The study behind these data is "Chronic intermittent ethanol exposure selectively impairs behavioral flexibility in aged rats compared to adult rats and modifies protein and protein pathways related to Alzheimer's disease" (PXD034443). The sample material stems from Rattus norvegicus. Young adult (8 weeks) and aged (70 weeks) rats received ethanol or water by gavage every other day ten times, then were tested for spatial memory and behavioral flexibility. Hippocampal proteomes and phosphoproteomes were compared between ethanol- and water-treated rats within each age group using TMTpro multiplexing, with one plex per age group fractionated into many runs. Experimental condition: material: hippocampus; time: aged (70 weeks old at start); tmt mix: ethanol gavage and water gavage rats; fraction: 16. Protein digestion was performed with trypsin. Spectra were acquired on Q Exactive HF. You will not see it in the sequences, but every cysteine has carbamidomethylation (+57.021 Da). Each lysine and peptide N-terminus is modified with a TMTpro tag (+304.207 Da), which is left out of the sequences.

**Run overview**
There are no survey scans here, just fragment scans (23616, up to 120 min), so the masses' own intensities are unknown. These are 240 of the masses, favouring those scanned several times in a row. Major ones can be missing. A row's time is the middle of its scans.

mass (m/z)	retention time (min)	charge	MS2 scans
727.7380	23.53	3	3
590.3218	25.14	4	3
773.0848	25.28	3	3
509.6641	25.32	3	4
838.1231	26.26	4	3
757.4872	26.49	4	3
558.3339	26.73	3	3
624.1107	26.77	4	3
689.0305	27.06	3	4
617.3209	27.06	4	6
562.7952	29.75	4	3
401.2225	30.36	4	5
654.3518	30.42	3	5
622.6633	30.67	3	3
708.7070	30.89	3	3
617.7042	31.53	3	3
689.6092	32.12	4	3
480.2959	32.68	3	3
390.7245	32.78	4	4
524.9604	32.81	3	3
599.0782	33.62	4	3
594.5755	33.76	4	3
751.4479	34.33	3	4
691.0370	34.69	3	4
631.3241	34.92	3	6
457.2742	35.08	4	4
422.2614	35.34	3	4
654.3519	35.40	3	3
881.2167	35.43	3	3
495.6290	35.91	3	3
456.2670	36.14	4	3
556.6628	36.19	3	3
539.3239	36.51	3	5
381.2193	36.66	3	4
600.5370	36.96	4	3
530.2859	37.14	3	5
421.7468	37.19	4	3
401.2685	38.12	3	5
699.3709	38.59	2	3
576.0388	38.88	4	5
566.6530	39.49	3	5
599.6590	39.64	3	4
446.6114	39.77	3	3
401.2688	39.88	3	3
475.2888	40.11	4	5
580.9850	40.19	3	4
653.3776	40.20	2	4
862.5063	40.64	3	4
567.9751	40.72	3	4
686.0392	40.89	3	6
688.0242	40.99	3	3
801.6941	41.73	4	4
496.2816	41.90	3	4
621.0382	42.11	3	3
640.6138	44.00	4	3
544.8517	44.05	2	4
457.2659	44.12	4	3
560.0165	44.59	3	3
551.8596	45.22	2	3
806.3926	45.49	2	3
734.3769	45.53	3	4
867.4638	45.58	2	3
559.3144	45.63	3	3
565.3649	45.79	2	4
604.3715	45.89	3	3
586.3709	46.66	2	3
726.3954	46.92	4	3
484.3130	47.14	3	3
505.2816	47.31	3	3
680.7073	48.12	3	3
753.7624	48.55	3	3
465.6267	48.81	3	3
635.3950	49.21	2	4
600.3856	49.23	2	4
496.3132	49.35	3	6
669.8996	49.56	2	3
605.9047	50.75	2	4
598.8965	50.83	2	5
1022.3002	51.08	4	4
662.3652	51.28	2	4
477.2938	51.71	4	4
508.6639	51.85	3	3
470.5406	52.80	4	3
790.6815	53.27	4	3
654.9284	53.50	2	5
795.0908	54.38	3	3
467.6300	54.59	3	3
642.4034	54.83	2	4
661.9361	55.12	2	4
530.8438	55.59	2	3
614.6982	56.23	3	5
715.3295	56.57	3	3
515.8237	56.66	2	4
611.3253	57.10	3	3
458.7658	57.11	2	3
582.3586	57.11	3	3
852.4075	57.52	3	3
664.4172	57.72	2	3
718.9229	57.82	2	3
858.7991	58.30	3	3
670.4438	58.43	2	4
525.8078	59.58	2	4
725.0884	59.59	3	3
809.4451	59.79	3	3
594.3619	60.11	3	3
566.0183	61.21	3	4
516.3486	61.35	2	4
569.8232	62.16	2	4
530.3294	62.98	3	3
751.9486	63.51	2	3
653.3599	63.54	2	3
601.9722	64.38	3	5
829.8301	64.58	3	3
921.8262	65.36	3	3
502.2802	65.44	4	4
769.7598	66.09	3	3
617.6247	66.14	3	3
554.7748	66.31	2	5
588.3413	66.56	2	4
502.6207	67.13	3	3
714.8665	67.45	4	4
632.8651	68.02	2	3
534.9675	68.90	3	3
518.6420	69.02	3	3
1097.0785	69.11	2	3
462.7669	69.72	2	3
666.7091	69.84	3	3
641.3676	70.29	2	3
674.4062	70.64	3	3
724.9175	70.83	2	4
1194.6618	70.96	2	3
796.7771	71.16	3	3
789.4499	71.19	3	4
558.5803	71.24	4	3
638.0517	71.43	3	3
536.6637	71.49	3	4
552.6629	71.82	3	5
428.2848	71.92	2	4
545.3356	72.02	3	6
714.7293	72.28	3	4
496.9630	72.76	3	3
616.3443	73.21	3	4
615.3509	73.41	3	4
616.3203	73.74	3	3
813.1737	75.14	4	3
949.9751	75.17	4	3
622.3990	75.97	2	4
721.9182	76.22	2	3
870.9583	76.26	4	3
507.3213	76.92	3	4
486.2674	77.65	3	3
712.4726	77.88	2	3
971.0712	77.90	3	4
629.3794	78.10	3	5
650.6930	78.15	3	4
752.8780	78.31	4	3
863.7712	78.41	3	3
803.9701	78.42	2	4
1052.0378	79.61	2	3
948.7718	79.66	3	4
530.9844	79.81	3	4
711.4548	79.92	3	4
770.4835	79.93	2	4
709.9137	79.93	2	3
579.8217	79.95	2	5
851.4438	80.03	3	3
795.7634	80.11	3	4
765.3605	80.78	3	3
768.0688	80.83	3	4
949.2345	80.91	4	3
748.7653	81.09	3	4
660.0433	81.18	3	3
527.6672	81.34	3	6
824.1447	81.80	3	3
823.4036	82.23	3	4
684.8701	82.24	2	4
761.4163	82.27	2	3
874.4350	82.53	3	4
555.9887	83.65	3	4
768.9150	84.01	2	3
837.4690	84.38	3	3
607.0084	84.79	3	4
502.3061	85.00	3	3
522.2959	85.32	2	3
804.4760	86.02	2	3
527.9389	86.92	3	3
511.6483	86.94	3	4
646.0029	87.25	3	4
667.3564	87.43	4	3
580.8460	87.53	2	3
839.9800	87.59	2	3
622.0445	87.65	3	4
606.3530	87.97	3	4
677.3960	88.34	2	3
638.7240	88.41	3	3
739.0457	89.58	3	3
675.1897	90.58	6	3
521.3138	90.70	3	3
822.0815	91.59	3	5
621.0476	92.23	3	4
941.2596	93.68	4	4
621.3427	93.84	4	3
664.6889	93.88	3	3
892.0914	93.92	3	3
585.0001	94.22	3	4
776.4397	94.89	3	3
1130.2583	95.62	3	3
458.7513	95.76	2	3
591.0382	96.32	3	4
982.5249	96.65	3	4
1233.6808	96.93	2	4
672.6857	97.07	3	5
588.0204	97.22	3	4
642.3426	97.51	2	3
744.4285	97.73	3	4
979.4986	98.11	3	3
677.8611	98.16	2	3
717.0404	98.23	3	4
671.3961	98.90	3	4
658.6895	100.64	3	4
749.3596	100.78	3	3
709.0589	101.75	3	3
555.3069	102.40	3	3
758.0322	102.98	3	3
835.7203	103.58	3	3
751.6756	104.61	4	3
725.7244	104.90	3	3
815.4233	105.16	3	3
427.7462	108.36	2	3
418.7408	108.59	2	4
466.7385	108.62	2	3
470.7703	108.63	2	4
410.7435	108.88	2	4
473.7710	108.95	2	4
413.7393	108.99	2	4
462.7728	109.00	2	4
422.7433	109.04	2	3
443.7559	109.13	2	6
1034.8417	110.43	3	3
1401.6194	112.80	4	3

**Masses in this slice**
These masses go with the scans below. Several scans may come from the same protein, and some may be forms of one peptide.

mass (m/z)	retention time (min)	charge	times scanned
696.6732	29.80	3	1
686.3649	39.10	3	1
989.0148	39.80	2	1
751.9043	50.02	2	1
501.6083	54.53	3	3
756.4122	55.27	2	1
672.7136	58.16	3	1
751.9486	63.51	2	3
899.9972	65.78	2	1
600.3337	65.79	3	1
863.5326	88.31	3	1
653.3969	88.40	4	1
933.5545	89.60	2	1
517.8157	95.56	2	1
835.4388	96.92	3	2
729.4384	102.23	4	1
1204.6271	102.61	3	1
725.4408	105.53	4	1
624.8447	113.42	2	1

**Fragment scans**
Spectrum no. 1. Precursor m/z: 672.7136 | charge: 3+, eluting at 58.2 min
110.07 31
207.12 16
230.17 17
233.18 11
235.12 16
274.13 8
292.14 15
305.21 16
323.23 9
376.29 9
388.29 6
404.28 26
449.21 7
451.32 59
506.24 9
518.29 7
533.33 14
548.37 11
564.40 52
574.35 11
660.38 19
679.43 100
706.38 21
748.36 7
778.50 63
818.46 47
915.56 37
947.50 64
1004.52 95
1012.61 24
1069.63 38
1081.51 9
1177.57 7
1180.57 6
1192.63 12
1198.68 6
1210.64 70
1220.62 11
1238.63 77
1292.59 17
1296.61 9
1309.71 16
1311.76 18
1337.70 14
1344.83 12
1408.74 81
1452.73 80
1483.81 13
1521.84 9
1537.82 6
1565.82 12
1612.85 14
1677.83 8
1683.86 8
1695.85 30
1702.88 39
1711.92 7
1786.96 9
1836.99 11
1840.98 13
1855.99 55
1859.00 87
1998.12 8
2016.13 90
Assignments: 110.07 is imm H, 207.12 is internal PH-28, 235.12 is internal PH, 292.14 is internal GPH, 305.21 is tag ion, 376.29 is a1, 404.28 is b1, 449.21 is internal PHVD, 451.32 is y1, 533.33 is b2, 564.40 is y2, 679.43 is y3, 778.50 is y4, 818.46 is b5, 915.56 is y5, 947.50 is b6, 1004.52 is b7, 1012.61 is y6, 1069.63 is y7, 1198.68 is y8, 1210.64 is a9, 1220.62 is b9-18, 1238.63 is b9, 1309.71 is a10, 1311.76 is y9, 1337.70 is b10, 1452.73 is b11, 1483.81 is y11, 1537.82 is a12, 1565.82 is b12, 1612.85 is y12, 2016.13 is prec
Possible sequences: {"VEGDLEGPHVDIK": "high"}
From: AHNAK nucleoprotein (Ahnak, A0ABK0LFP9)

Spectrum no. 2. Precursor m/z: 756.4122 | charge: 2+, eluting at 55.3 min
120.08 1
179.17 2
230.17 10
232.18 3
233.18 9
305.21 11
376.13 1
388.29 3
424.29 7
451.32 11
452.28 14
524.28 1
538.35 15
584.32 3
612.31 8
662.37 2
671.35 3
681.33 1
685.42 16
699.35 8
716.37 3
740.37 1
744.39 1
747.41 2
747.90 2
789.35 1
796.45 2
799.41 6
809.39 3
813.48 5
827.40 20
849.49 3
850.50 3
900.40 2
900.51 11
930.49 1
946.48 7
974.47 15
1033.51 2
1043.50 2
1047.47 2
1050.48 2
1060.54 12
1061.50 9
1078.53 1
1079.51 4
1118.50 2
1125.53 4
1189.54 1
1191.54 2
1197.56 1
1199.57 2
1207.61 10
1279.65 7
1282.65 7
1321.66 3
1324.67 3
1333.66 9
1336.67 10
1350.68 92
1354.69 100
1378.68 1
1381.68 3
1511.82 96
Assignments: 120.08 is imm F, 305.21 is tag ion, 376.13 is internal CSQ, 424.29 is a1, 451.32 is y1, 452.28 is b1, 538.35 is y2, 584.32 is a2, 612.31 is b2, 671.35 is a3, 681.33 is b3-18, 685.42 is y3, 699.35 is b3, 747.41 is prec-18(2+), 747.90 is prec-17(2+), 796.45 is y4-17, 799.41 is a4, 809.39 is b4-18, 813.48 is y4, 827.40 is b4, 900.51 is y5, 946.48 is a5, 974.47 is b5, 1033.51 is a6, 1043.50 is b6-18, 1060.54 is y6, 1061.50 is b6, 1511.82 is prec
Possible sequences: {"FCSQFSK": "high"}
From: Glutamate receptor 1 (Gria1, P19490)

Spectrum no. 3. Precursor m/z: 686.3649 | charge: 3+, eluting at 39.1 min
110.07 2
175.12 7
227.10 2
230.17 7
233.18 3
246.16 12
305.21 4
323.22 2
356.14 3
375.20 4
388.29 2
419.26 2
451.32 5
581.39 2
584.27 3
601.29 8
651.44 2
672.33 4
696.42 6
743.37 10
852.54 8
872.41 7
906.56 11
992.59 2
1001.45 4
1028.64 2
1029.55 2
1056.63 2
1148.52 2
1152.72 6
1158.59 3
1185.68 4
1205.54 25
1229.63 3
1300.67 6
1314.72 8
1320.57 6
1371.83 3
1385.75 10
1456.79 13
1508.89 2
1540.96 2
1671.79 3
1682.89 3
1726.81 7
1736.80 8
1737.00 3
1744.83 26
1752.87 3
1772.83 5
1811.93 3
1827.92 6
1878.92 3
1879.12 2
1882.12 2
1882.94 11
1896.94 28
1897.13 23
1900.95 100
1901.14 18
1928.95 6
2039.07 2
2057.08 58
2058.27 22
Assignments: 175.12 is y1, 246.16 is y2, 305.21 is tag ion, 356.14 is internal PEE, 375.20 is y3, 584.27 is y5-17, 601.29 is y5, 672.33 is y6, 743.37 is y7, 852.54 is b2, 872.41 is y8, 1001.45 is y9, 1028.64 is a4, 1056.63 is b4, 1148.52 is y10, 1185.68 is b5, 1205.54 is y11, 1314.72 is b6, 1320.57 is y12, 1385.75 is b7, 1456.79 is b8, 1682.89 is b10, 1811.93 is b11, 2057.08 is prec
Possible sequences: {"KDGFEEAAPEEAR": "high"}
From: Chloride intracellular channel protein 6 (Clic6, Q811Q2)
Likely interfering peptide: NVTTKPSATVK [z=3] - 451.32 is y1, 651.44 is y3, 906.56 is y6, 1152.72 is b5, 1508.89 is b9, 1540.96 is y9

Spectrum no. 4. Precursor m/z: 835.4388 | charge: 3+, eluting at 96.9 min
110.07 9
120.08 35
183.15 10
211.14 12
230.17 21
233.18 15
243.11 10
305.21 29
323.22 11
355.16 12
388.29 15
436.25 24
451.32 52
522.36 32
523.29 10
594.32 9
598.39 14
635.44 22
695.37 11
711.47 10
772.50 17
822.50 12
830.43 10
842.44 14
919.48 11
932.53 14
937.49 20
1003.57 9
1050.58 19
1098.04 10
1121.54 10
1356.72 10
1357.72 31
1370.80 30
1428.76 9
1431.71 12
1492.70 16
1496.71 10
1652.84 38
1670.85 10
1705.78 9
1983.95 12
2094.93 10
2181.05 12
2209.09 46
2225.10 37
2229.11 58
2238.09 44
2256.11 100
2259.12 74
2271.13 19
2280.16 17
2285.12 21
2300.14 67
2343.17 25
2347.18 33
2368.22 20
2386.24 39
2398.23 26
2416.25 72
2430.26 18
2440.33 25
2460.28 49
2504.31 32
Assignments: no assignments
Possible sequences: no peptide assigned

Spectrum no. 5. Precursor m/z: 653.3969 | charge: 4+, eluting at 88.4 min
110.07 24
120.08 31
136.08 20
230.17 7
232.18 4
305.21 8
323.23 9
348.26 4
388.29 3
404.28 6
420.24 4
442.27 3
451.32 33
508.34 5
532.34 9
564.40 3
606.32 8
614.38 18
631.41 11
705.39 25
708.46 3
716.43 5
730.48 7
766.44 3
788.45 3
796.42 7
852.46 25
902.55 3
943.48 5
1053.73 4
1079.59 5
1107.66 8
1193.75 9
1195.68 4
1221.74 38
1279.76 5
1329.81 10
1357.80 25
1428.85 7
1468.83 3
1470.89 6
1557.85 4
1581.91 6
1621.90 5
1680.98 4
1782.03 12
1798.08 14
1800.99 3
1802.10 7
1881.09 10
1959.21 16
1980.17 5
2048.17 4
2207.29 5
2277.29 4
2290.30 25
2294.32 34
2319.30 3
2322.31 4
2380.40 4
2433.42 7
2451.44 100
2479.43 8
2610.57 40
Assignments: 136.08 is imm Y, 305.21 is tag ion, 404.28 is b1, 451.32 is y1, 508.34 is y2, 532.34 is b2, 614.38 is b3-17, 631.41 is b3, 730.48 is b4, 1053.73 is y4, 1468.83 is y7, 1557.85 is b11, 1581.91 is y8, 1680.98 is y9, 1782.03 is y10, 1881.09 is y11, 1980.17 is y12, 2207.29 is y14, 2610.57 is prec
Possible sequences: {"VQVVVTVLDYDKIGK plus a sodium ion in place of a proton (+21.982 Da), site not determined": "low", "VQVVVTVLDYDKLGK with a sodium ion in place of a proton (+21.982 Da); the site is not settled": "very low"}
The sequence fits with Ile and with Leu.
From: Synaptotagmin-1 (Syt1, P21707) (or a close relative)

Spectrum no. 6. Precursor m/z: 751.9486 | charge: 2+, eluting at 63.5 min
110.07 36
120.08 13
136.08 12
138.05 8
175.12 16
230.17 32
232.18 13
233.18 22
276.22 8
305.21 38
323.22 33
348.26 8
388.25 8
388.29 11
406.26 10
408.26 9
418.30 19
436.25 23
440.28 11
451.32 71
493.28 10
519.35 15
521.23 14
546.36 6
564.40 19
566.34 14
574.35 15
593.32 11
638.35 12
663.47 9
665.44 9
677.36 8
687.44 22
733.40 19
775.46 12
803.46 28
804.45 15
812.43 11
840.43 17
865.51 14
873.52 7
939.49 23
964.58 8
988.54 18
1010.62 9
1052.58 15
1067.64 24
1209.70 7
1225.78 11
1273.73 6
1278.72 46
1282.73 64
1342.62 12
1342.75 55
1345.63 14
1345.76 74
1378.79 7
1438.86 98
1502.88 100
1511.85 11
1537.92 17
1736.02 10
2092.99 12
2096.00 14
Assignments: 136.08 is imm Y, 305.21 is tag ion, 408.26 is a1, 436.25 is b1, 451.32 is y1, 493.28 is b2, 564.40 is y2, 663.47 is y3, 677.36 is b4, 812.43 is a5, 840.43 is b5, 939.49 is b6, 1010.62 is y6, 1052.58 is b7, 1067.64 is y7, 1502.88 is prec
Possible sequences: {"MGPSYVLK": "high"}
From: Ubiquitin carboxyl-terminal hydrolase (Usp20, A6JU13)
Likely interfering peptide: SNSPLPSIQLQPQSPSASKK [z=4] - 593.32 is b3, 803.46 is b5, 1225.78 is y6, 1537.92 is y9

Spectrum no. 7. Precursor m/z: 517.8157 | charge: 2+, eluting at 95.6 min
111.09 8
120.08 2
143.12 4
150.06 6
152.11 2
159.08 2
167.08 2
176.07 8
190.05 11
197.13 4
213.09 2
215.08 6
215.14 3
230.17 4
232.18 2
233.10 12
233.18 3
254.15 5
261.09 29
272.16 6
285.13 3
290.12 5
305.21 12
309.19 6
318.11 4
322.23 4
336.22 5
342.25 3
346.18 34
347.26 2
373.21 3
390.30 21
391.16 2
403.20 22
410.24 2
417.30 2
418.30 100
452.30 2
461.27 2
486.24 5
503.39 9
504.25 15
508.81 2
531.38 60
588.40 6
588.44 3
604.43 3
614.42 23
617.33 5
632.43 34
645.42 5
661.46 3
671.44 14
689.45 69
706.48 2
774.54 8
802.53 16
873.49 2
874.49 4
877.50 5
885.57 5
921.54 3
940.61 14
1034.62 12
Assignments: 150.06 is y1, 159.08 is internal TG, 197.13 is internal LT[Dehydrated], 215.08 is y2-18, 215.14 is internal IT, 233.10 is y2, 254.15 is internal GLT[Dehydrated], 272.16 is internal ITG, 305.21 is tag ion, 346.18 is y3, 390.30 is a1, 403.20 is y4, 418.30 is b1, 486.24 is y5-18, 503.39 is a2, 504.25 is y5, 508.81 is prec-18(2+), 531.38 is b2, 604.43 is a3, 614.42 is b3-18, 617.33 is y6, 632.43 is b3, 661.46 is a4, 671.44 is b4-18, 689.45 is b4, 774.54 is a5, 802.53 is b5, 885.57 is b6, 1034.62 is prec
Possible sequences: {"LITGLT[Dehydrated]M": "medium", "LLTGLT[Dehydrated]M": "very low"}
The sequence fits with Ile and with Leu.
From: NADH-ubiquinone oxidoreductase chain 4 (Mt-nd4, P05508) (or a close relative)

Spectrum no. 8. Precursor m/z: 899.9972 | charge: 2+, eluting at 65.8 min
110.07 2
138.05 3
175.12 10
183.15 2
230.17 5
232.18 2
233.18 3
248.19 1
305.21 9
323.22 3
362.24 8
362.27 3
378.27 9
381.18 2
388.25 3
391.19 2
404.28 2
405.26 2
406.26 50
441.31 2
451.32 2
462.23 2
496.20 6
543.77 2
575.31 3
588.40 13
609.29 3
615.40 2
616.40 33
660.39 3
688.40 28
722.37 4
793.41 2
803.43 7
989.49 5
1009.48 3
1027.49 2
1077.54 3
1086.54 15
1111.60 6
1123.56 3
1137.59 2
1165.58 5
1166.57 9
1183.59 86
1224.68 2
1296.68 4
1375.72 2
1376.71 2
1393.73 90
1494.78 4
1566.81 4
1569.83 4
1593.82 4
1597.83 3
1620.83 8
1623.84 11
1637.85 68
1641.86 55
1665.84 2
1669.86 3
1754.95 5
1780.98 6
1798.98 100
Assignments: 175.12 is y1, 305.21 is tag ion, 378.27 is a1, 381.18 is internal PPGE, 391.19 is y3, 406.26 is b1, 462.23 is y4, 496.20 is internal PPGED, 543.77 is y10(2+), 575.31 is y5, 588.40 is a3, 609.29 is internal PPGEDI, 616.40 is b3, 688.40 is y6, 803.43 is y7, 989.49 is y9, 1086.54 is y10, 1111.60 is b8, 1165.58 is y11-18, 1166.57 is y11-17, 1183.59 is y11, 1224.68 is b9, 1296.68 is y12, 1375.72 is y13-18, 1376.71 is y13-17, 1393.73 is y13, 1798.98 is prec
Possible sequences: {"TPLPPGEDIIASER": "high"}
From: Trafficking protein particle complex subunit 11 (Trappc11, D3ZHI8)

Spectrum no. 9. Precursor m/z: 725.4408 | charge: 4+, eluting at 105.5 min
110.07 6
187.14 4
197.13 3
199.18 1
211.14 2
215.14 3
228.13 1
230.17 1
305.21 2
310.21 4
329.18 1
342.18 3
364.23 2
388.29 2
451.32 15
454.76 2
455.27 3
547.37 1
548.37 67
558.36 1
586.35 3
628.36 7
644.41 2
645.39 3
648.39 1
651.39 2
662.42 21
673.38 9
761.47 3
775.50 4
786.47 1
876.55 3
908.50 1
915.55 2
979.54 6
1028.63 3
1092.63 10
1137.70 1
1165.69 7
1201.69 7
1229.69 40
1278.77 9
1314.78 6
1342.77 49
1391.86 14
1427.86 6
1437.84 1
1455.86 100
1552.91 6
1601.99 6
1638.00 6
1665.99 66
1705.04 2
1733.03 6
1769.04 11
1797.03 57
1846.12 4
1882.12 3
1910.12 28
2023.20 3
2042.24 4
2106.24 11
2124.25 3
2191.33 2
Assignments: 110.07 is imm H, 187.14 is internal LT-28, 197.13 is internal LT-18, 211.14 is internal IP, 215.14 is internal LT, 228.13 is internal IN, 305.21 is tag ion, 329.18 is internal TIN, 342.18 is internal PLM, 364.23 is internal LHI, 451.32 is y1, 455.27 is internal IPLM, 548.37 is y2, 644.41 is y3-18, 645.39 is y3-17, 648.39 is b3, 662.42 is y3, 761.47 is b4, 775.50 is y4, 876.55 is y5, 908.50 is b5, 915.55 is b6-64, 979.54 is b6, 1028.63 is b7-64, 1092.63 is b7, 1165.69 is b8-64, 1201.69 is a8, 1229.69 is b8, 1278.77 is b9-64, 1314.78 is a9, 1342.77 is b9, 1391.86 is b10-64, 1427.86 is a10, 1437.84 is b10-18, 1455.86 is b10, 1552.91 is b11, 1601.99 is b12-64, 1638.00 is a12, 1665.99 is b12, 1733.03 is b13-64, 1769.04 is a13, 1797.03 is b13, 1846.12 is b14-64, 1882.12 is a14, 1910.12 is b14, 2023.20 is b15, 2106.24 is b16-18, 2124.25 is b16
Possible sequences: {"ELTLM[Oxidation]ALHIIPLMLLTINPK": "high"}
From: NADH-ubiquinone oxidoreductase chain 4 (Mt-nd4, P05508)

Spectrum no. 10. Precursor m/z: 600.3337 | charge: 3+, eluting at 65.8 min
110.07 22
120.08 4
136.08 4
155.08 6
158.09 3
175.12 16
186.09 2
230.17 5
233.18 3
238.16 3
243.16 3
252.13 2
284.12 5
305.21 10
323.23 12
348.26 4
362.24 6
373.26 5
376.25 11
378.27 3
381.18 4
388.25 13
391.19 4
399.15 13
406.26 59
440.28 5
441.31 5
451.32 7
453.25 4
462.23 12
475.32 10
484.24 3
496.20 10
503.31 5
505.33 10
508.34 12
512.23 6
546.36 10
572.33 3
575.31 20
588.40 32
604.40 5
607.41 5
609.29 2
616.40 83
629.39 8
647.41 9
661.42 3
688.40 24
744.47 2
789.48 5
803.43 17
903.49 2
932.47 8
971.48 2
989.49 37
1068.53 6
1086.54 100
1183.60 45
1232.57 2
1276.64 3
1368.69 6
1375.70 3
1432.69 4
Same neutral mass as scan 8, at another charge and at about the same time. The peaks in common include scan 8's y3, y4, y5, y6, y7, y9, y10 and y11.
Assignments: 155.08 is internal PG, 158.09 is y1-17, 175.12 is y1, 252.13 is internal PPG, 284.12 is internal PGE, 305.21 is tag ion, 378.27 is a1, 381.18 is internal PPGE, 391.19 is y3, 399.15 is internal PGED, 406.26 is b1, 462.23 is y4, 475.32 is a2, 496.20 is internal PPGED, 503.31 is b2, 512.23 is internal PGEDI, 575.31 is y5, 588.40 is a3, 609.29 is internal PPGEDI, 616.40 is b3, 688.40 is y6, 803.43 is y7, 932.47 is y8, 971.48 is y9-18, 989.49 is y9, 1068.53 is y10-18, 1086.54 is y10, 1183.60 is y11
Possible sequences: {"TPLPPGEDIIASER": "high"}
From: Trafficking protein particle complex subunit 11 (Trappc11, D3ZHI8)

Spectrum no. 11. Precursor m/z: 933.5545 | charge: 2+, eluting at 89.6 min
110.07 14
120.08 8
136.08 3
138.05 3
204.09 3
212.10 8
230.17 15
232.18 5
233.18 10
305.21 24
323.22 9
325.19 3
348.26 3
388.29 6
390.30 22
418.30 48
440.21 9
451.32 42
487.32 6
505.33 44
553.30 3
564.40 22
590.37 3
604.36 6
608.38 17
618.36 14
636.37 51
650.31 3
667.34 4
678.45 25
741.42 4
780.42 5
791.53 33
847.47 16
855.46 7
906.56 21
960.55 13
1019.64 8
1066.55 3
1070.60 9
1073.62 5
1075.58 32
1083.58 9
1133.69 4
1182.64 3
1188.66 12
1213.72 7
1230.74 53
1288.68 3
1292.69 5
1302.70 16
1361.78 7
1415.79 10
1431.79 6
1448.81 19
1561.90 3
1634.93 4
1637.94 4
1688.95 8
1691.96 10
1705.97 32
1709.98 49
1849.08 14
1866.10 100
Assignments: 212.10 is internal PN, 305.21 is tag ion, 325.19 is internal PNI, 390.30 is a1, 418.30 is b1, 440.21 is internal PNID, 451.32 is y1, 487.32 is b2-18, 505.33 is b2, 553.30 is internal PNIDL, 564.40 is y2, 608.38 is a3, 618.36 is b3-18, 636.37 is b3, 667.34 is internal PNIDLN, 678.45 is y3, 791.53 is y4, 847.47 is b5, 906.56 is y5, 960.55 is b6, 1019.64 is y6, 1075.58 is b7, 1133.69 is y7, 1188.66 is b8, 1213.72 is y8-17, 1230.74 is y8, 1302.70 is b9, 1361.78 is y9, 1415.79 is b10, 1431.79 is y10-17, 1448.81 is y10, 1866.10 is prec
Possible sequences: {"ISMPNIDLNLK": "high"}
From: AHNAK nucleoprotein (Ahnak, A0ABK0LFP9)

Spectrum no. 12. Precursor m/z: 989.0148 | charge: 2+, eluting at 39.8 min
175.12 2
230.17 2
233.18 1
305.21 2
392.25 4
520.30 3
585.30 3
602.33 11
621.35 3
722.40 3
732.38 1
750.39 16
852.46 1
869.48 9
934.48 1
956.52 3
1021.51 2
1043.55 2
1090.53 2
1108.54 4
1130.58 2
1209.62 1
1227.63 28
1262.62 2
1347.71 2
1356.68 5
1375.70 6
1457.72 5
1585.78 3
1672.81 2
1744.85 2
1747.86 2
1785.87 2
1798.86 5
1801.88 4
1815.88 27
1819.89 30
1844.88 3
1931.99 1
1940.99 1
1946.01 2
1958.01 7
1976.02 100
Assignments: 175.12 is y1, 305.21 is tag ion, 392.25 is b1, 520.30 is b2, 585.30 is y6-17, 602.33 is y6, 621.35 is b3, 722.40 is a4, 732.38 is b4-18, 750.39 is b4, 852.46 is y9-17, 869.48 is y9, 934.48 is b6, 956.52 is y10, 1021.51 is b7, 1043.55 is y11, 1090.53 is b8-18, 1108.54 is b8, 1130.58 is y12, 1209.62 is y13-18, 1227.63 is y13, 1262.62 is b10, 1347.71 is a11, 1356.68 is y14, 1375.70 is b11, 1457.72 is y15, 1585.78 is y16, 1785.87 is b16-17
Possible sequences: {"SQTEPSSSPGIPSGVSR": "high"}
From: 3-phosphoinositide-dependent protein kinase 1 (Pdpk1, O55173)

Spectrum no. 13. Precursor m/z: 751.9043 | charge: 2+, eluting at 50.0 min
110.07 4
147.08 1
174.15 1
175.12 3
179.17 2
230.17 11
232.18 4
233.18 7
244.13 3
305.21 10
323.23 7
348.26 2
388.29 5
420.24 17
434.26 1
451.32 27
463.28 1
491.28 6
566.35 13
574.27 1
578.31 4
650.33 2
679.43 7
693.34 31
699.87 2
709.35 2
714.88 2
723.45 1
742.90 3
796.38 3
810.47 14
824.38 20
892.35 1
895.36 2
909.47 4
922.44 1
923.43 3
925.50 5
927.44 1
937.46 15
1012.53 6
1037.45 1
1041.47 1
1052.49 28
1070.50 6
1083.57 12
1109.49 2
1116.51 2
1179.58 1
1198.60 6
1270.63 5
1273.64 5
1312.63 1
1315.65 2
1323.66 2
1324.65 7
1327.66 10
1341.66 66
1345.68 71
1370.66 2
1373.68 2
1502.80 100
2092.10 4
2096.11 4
Assignments: 305.21 is tag ion, 420.24 is b1, 451.32 is y1, 463.28 is a2, 491.28 is b2, 566.35 is y2, 578.31 is b3, 679.43 is y3, 693.34 is b4, 742.90 is prec-18(2+), 796.38 is a5, 810.47 is y4, 824.38 is b5, 909.47 is a6, 925.50 is y5, 937.46 is b6, 1012.53 is y6, 1052.49 is b7, 1083.57 is y7, 1502.80 is prec
Possible sequences: {"N[Deamidated]ASDMIDK": "high"}
From: ATP synthase F(1) complex subunit gamma, mitochondrial (Atp5f1c, P35435)

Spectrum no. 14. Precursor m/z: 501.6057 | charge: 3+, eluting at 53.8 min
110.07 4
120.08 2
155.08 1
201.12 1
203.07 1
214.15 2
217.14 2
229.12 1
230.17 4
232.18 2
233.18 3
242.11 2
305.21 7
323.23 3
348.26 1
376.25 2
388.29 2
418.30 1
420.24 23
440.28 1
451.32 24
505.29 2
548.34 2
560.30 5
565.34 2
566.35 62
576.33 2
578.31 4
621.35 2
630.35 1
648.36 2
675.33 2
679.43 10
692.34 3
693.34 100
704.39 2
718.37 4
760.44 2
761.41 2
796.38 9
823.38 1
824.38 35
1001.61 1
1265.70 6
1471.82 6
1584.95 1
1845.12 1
Same neutral mass as scan 13, at another charge, but 4 min later. The peaks in common include that scan's b1, b3, b4, b5, y1, y2 and y3.
Assignments: 201.12 is internal ID-28, 203.07 is internal SD, 229.12 is internal ID, 305.21 is tag ion, 420.24 is b1, 451.32 is y1, 548.34 is y2-18, 560.30 is b3-18, 566.35 is y2, 578.31 is b3, 675.33 is b4-18, 679.43 is y3, 693.34 is b4, 796.38 is a5, 824.38 is b5
Possible sequences: {"N[Deamidated]ASDMIDK": "high"}
From: ATP synthase F(1) complex subunit gamma, mitochondrial (Atp5f1c, P35435)

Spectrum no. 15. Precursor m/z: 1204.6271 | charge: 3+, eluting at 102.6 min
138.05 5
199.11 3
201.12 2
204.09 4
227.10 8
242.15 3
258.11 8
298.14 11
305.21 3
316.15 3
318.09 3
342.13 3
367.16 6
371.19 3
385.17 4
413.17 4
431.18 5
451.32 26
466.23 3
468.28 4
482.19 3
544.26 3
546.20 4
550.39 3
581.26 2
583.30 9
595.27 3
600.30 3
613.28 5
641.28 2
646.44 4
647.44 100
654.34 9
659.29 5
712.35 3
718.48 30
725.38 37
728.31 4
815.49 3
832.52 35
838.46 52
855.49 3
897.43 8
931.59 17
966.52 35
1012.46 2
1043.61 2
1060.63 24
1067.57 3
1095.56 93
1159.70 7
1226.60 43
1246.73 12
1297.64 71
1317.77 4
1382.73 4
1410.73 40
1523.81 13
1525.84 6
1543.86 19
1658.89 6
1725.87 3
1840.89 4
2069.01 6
Assignments: 199.11 is internal PE-28, 201.12 is internal LS, 227.10 is internal PE, 242.15 is internal LQ, 258.11 is internal QE, 298.14 is internal PEA, 305.21 is tag ion, 316.15 is internal LSD, 318.09 is internal SDD, 342.13 is internal DPE, 371.19 is internal LQE, 385.17 is internal PEAS, 413.17 is internal DPEA, 431.18 is internal LSDD, 451.32 is y1, 468.28 is b1, 550.39 is y2, 583.30 is b2, 613.28 is internal PEASVE, 647.44 is y3, 654.34 is b3, 718.48 is y4, 725.38 is b4, 815.49 is y5-17, 832.52 is y5, 838.46 is b5, 931.59 is y6, 966.52 is b6, 1043.61 is y7-17, 1060.63 is y7, 1067.57 is a7, 1095.56 is b7, 1159.70 is y8, 1226.60 is b8, 1246.73 is y9, 1297.64 is b9, 1317.77 is y10, 1382.73 is a10, 1410.73 is b10, 1523.81 is b11, 1543.86 is y12, 1658.89 is y13, 1725.87 is b13, 1840.89 is b14, 2069.01 is b16
Possible sequences: {"YDAALQEMAILSDDIDPEASVEVNAPVK": "high"}
From: Family with sequence similarity 185, member A (Fam185a, A0A8I6A565)

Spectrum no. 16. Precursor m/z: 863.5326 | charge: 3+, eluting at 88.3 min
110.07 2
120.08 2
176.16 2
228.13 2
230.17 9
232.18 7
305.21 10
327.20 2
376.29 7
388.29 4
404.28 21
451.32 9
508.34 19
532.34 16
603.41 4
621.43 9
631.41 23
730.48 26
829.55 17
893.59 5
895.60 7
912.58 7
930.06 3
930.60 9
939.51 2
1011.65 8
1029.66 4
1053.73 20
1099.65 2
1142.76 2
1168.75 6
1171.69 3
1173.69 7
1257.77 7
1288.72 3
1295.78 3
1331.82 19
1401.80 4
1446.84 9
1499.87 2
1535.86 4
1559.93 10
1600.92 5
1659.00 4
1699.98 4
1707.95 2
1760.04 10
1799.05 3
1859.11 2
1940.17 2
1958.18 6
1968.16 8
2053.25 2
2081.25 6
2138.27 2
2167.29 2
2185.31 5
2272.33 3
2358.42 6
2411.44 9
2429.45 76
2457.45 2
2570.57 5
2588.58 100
Assignments: 228.13 is internal QV, 305.21 is tag ion, 327.20 is internal QVV, 376.29 is a1, 404.28 is b1, 451.32 is y1, 508.34 is y2, 532.34 is b2, 603.41 is a3, 621.43 is y3, 631.41 is b3, 730.48 is b4, 829.55 is b5, 912.58 is b6-18, 930.06 is y11(2+), 930.60 is b6, 1011.65 is b7-18, 1029.66 is b7, 1053.73 is y4, 1168.75 is y5, 1257.77 is b9, 1331.82 is y6, 1446.84 is y7, 1535.86 is b11, 1559.93 is y8, 1659.00 is y9, 1760.04 is y10, 1859.11 is y11, 1940.17 is y12-18, 1958.18 is y12, 1968.16 is b12, 2053.25 is a13, 2081.25 is b13, 2138.27 is b14, 2167.29 is y14-18, 2185.31 is y14, 2588.58 is prec
Possible sequences: {"VQVVVTVLDYDKIGK": "low", "VQVVVTVLDYDKLGK": "low"}
The sequence fits with Ile and with Leu.
From: Synaptotagmin-1 (Syt1, P21707) (or a close relative)

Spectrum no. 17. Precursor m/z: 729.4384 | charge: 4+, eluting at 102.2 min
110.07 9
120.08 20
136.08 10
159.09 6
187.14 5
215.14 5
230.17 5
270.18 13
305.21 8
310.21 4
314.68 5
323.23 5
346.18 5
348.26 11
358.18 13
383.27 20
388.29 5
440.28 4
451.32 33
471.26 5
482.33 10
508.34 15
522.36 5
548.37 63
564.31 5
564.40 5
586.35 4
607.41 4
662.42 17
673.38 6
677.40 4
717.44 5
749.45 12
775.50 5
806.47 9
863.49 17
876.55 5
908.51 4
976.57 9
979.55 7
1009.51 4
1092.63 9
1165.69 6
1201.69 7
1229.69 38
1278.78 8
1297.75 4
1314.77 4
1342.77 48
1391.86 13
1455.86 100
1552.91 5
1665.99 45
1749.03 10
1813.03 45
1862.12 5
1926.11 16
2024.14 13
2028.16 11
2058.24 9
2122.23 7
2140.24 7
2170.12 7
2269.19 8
Against scan 9, this peptide measures about 15.99 Da heavier. The peaks in common include that scan's b10, b11, b12, y1, y2, y3, y4 and y5. Moved by the same mass: scan 9's b13 to 1813.03, b14 to 1926.11, b16 to 2140.24.
Assignments: 110.07 is imm H, 187.14 is internal LT-28, 215.14 is internal LT, 305.21 is tag ion, 358.18 is internal PLM[Oxidation], 451.32 is y1, 471.26 is internal IPLM[Oxidation], 548.37 is y2, 662.42 is y3, 775.50 is y4, 876.55 is y5, 908.51 is b5, 979.55 is b6, 1092.63 is b7, 1165.69 is b8-64, 1201.69 is a8, 1229.69 is b8, 1278.78 is b9-64, 1314.77 is a9, 1342.77 is b9, 1391.86 is b10-64, 1455.86 is b10, 1552.91 is b11, 1665.99 is b12, 1749.03 is b13-64, 1813.03 is b13, 1862.12 is b14-64, 1926.11 is b14, 2122.23 is b16-18, 2140.24 is b16
Possible sequences: {"ELTLM[Oxidation]ALHIIPLM[Oxidation]LLTINPK": "high"}
From: NADH-ubiquinone oxidoreductase chain 4 (Mt-nd4, P05508)

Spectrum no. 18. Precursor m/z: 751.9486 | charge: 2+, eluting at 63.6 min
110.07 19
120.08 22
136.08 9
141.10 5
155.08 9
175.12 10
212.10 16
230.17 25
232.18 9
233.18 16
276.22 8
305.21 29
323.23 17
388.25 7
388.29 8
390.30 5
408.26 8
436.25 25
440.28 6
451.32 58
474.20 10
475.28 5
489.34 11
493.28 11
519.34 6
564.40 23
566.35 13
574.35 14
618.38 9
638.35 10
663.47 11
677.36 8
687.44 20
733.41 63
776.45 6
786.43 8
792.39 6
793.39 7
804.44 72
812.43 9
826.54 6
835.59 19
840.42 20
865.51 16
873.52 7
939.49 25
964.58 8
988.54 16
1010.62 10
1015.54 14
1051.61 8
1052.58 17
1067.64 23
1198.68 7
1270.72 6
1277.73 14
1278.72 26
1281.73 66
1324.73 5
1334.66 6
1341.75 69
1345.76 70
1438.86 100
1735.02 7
The same precursor as scan 6 and at about the same time. Recurring here: that scan's b5, b6, b7, y1, y2, y3, y6 and y7.
Assignments: 136.08 is imm Y, 305.21 is tag ion, 408.26 is a1, 436.25 is b1, 451.32 is y1, 493.28 is b2, 564.40 is y2, 663.47 is y3, 677.36 is b4, 812.43 is a5, 826.54 is y4, 840.42 is b5, 939.49 is b6, 1010.62 is y6, 1052.58 is b7, 1067.64 is y7
Possible sequences: {"MGPSYVLK": "high"}
From: Ubiquitin carboxyl-terminal hydrolase (Usp20, A6JU13)

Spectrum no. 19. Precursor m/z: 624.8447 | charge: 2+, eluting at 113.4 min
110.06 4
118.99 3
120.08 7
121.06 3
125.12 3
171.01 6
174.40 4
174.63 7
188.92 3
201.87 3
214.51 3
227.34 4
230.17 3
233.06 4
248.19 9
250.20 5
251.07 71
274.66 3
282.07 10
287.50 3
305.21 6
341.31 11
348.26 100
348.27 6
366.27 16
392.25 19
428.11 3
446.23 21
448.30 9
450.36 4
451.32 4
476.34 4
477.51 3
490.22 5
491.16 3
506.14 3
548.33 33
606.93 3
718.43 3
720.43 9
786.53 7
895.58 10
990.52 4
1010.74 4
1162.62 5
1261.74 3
Assignments: no assignments
Possible sequences: no confident match

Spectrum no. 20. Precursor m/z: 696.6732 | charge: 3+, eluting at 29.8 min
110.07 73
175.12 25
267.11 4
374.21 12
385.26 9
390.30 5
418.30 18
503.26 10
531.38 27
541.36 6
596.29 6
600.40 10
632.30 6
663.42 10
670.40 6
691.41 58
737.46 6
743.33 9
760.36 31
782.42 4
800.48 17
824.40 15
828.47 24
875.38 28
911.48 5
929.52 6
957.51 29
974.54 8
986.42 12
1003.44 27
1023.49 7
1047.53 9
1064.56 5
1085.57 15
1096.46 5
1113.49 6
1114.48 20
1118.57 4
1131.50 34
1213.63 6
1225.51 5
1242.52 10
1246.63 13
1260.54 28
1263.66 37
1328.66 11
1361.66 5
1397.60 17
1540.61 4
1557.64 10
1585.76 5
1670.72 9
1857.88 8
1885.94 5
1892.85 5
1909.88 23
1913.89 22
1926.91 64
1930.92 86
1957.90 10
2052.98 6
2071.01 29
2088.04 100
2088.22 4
Assignments: 110.07 is imm H, 175.12 is y1, 267.11 is internal HE, 374.21 is y3, 390.30 is a1, 418.30 is b1, 503.26 is y4, 531.38 is b2, 632.30 is y5, 663.42 is a3, 691.41 is b3, 743.33 is y6-17, 760.36 is y6, 800.48 is a4, 828.47 is b4, 875.38 is y7, 929.52 is a5, 957.51 is b5, 986.42 is y8-17, 1003.44 is y8, 1085.57 is b6, 1113.49 is y9-18, 1114.48 is y9-17, 1131.50 is y9, 1213.63 is b7, 1242.52 is y10-18, 1260.54 is y10, 1328.66 is b8, 1397.60 is y11, 1540.61 is y12-17, 1557.64 is y12, 1585.76 is b10, 1670.72 is y13, 1913.89 is b13
Possible sequences: {"ILCHEQQDQEEAQR": "high"}
From: Serine/threonine-protein kinase 16 (Stk16, P57760)
Likely interfering peptide: CMIDQAHQEERPIR [z=3] - 385.26 is y3, 541.36 is y4, 596.29 is b2, 670.40 is y5, 824.40 is b4, 1023.49 is b6, 1064.56 is y8, 1263.66 is y10

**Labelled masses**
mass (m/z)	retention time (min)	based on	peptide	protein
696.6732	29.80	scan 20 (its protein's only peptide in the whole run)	ILCHEQQDQEEAQR	Stk16 (rests on one peptide)
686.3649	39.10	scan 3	KDGFEEAAPEEAR	Clic6
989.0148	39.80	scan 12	SQTEPSSSPGIPSGVSR	Pdpk1
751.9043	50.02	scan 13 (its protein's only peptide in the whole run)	N[Deamidated]ASDMIDK	Atp5f1c (rests on one peptide)
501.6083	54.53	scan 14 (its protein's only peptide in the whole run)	N[Deamidated]ASDMIDK	Atp5f1c (rests on one peptide)
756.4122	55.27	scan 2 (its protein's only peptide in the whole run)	FCSQFSK	Gria1 (rests on one peptide)
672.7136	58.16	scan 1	VEGDLEGPHVDIK	Ahnak
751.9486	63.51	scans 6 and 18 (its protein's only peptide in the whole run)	MGPSYVLK	Usp20 (rests on one peptide)
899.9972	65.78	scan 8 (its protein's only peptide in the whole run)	TPLPPGEDIIASER	Trappc11 (rests on one peptide)
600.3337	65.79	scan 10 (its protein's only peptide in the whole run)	TPLPPGEDIIASER	Trappc11 (rests on one peptide)
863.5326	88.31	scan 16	VQVVVTVLDYDKIGK (I or L uncertain)	Syt1 (or a close relative)
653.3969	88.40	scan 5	VQVVVTVLDYDKIGK with a sodium ion in place of a proton (+21.982 Da); the site is not settled (I or L uncertain)	Syt1 (or a close relative)
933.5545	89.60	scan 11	ISMPNIDLNLK	Ahnak
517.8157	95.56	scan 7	LITGLT[Dehydrated]M (I or L uncertain)	Mt-nd4 (or a close relative)
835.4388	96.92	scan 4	unknown	-
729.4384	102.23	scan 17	ELTLM[Oxidation]ALHIIPLM[Oxidation]LLTINPK	Mt-nd4
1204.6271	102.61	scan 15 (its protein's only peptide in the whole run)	YDAALQEMAILSDDIDPEASVEVNAPVK	Fam185a (rests on one peptide)
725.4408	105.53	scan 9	ELTLM[Oxidation]ALHIIPLMLLTINPK	Mt-nd4
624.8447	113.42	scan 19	unknown	-

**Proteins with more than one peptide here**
- Scans 1 and 11: 2 peptides of AHNAK nucleoprotein (Ahnak, A0ABK0LFP9). These scans cover residues 1474-1484 and 3131-3143 of its 5678 residues.
- Scans 7, 9 and 17: 2 peptides of NADH-ubiquinone oxidoreductase chain 4 (Mt-nd4, P05508). These scans cover residues 433-459 of its 459 residues. 1 of the peptides could also come from a close relative.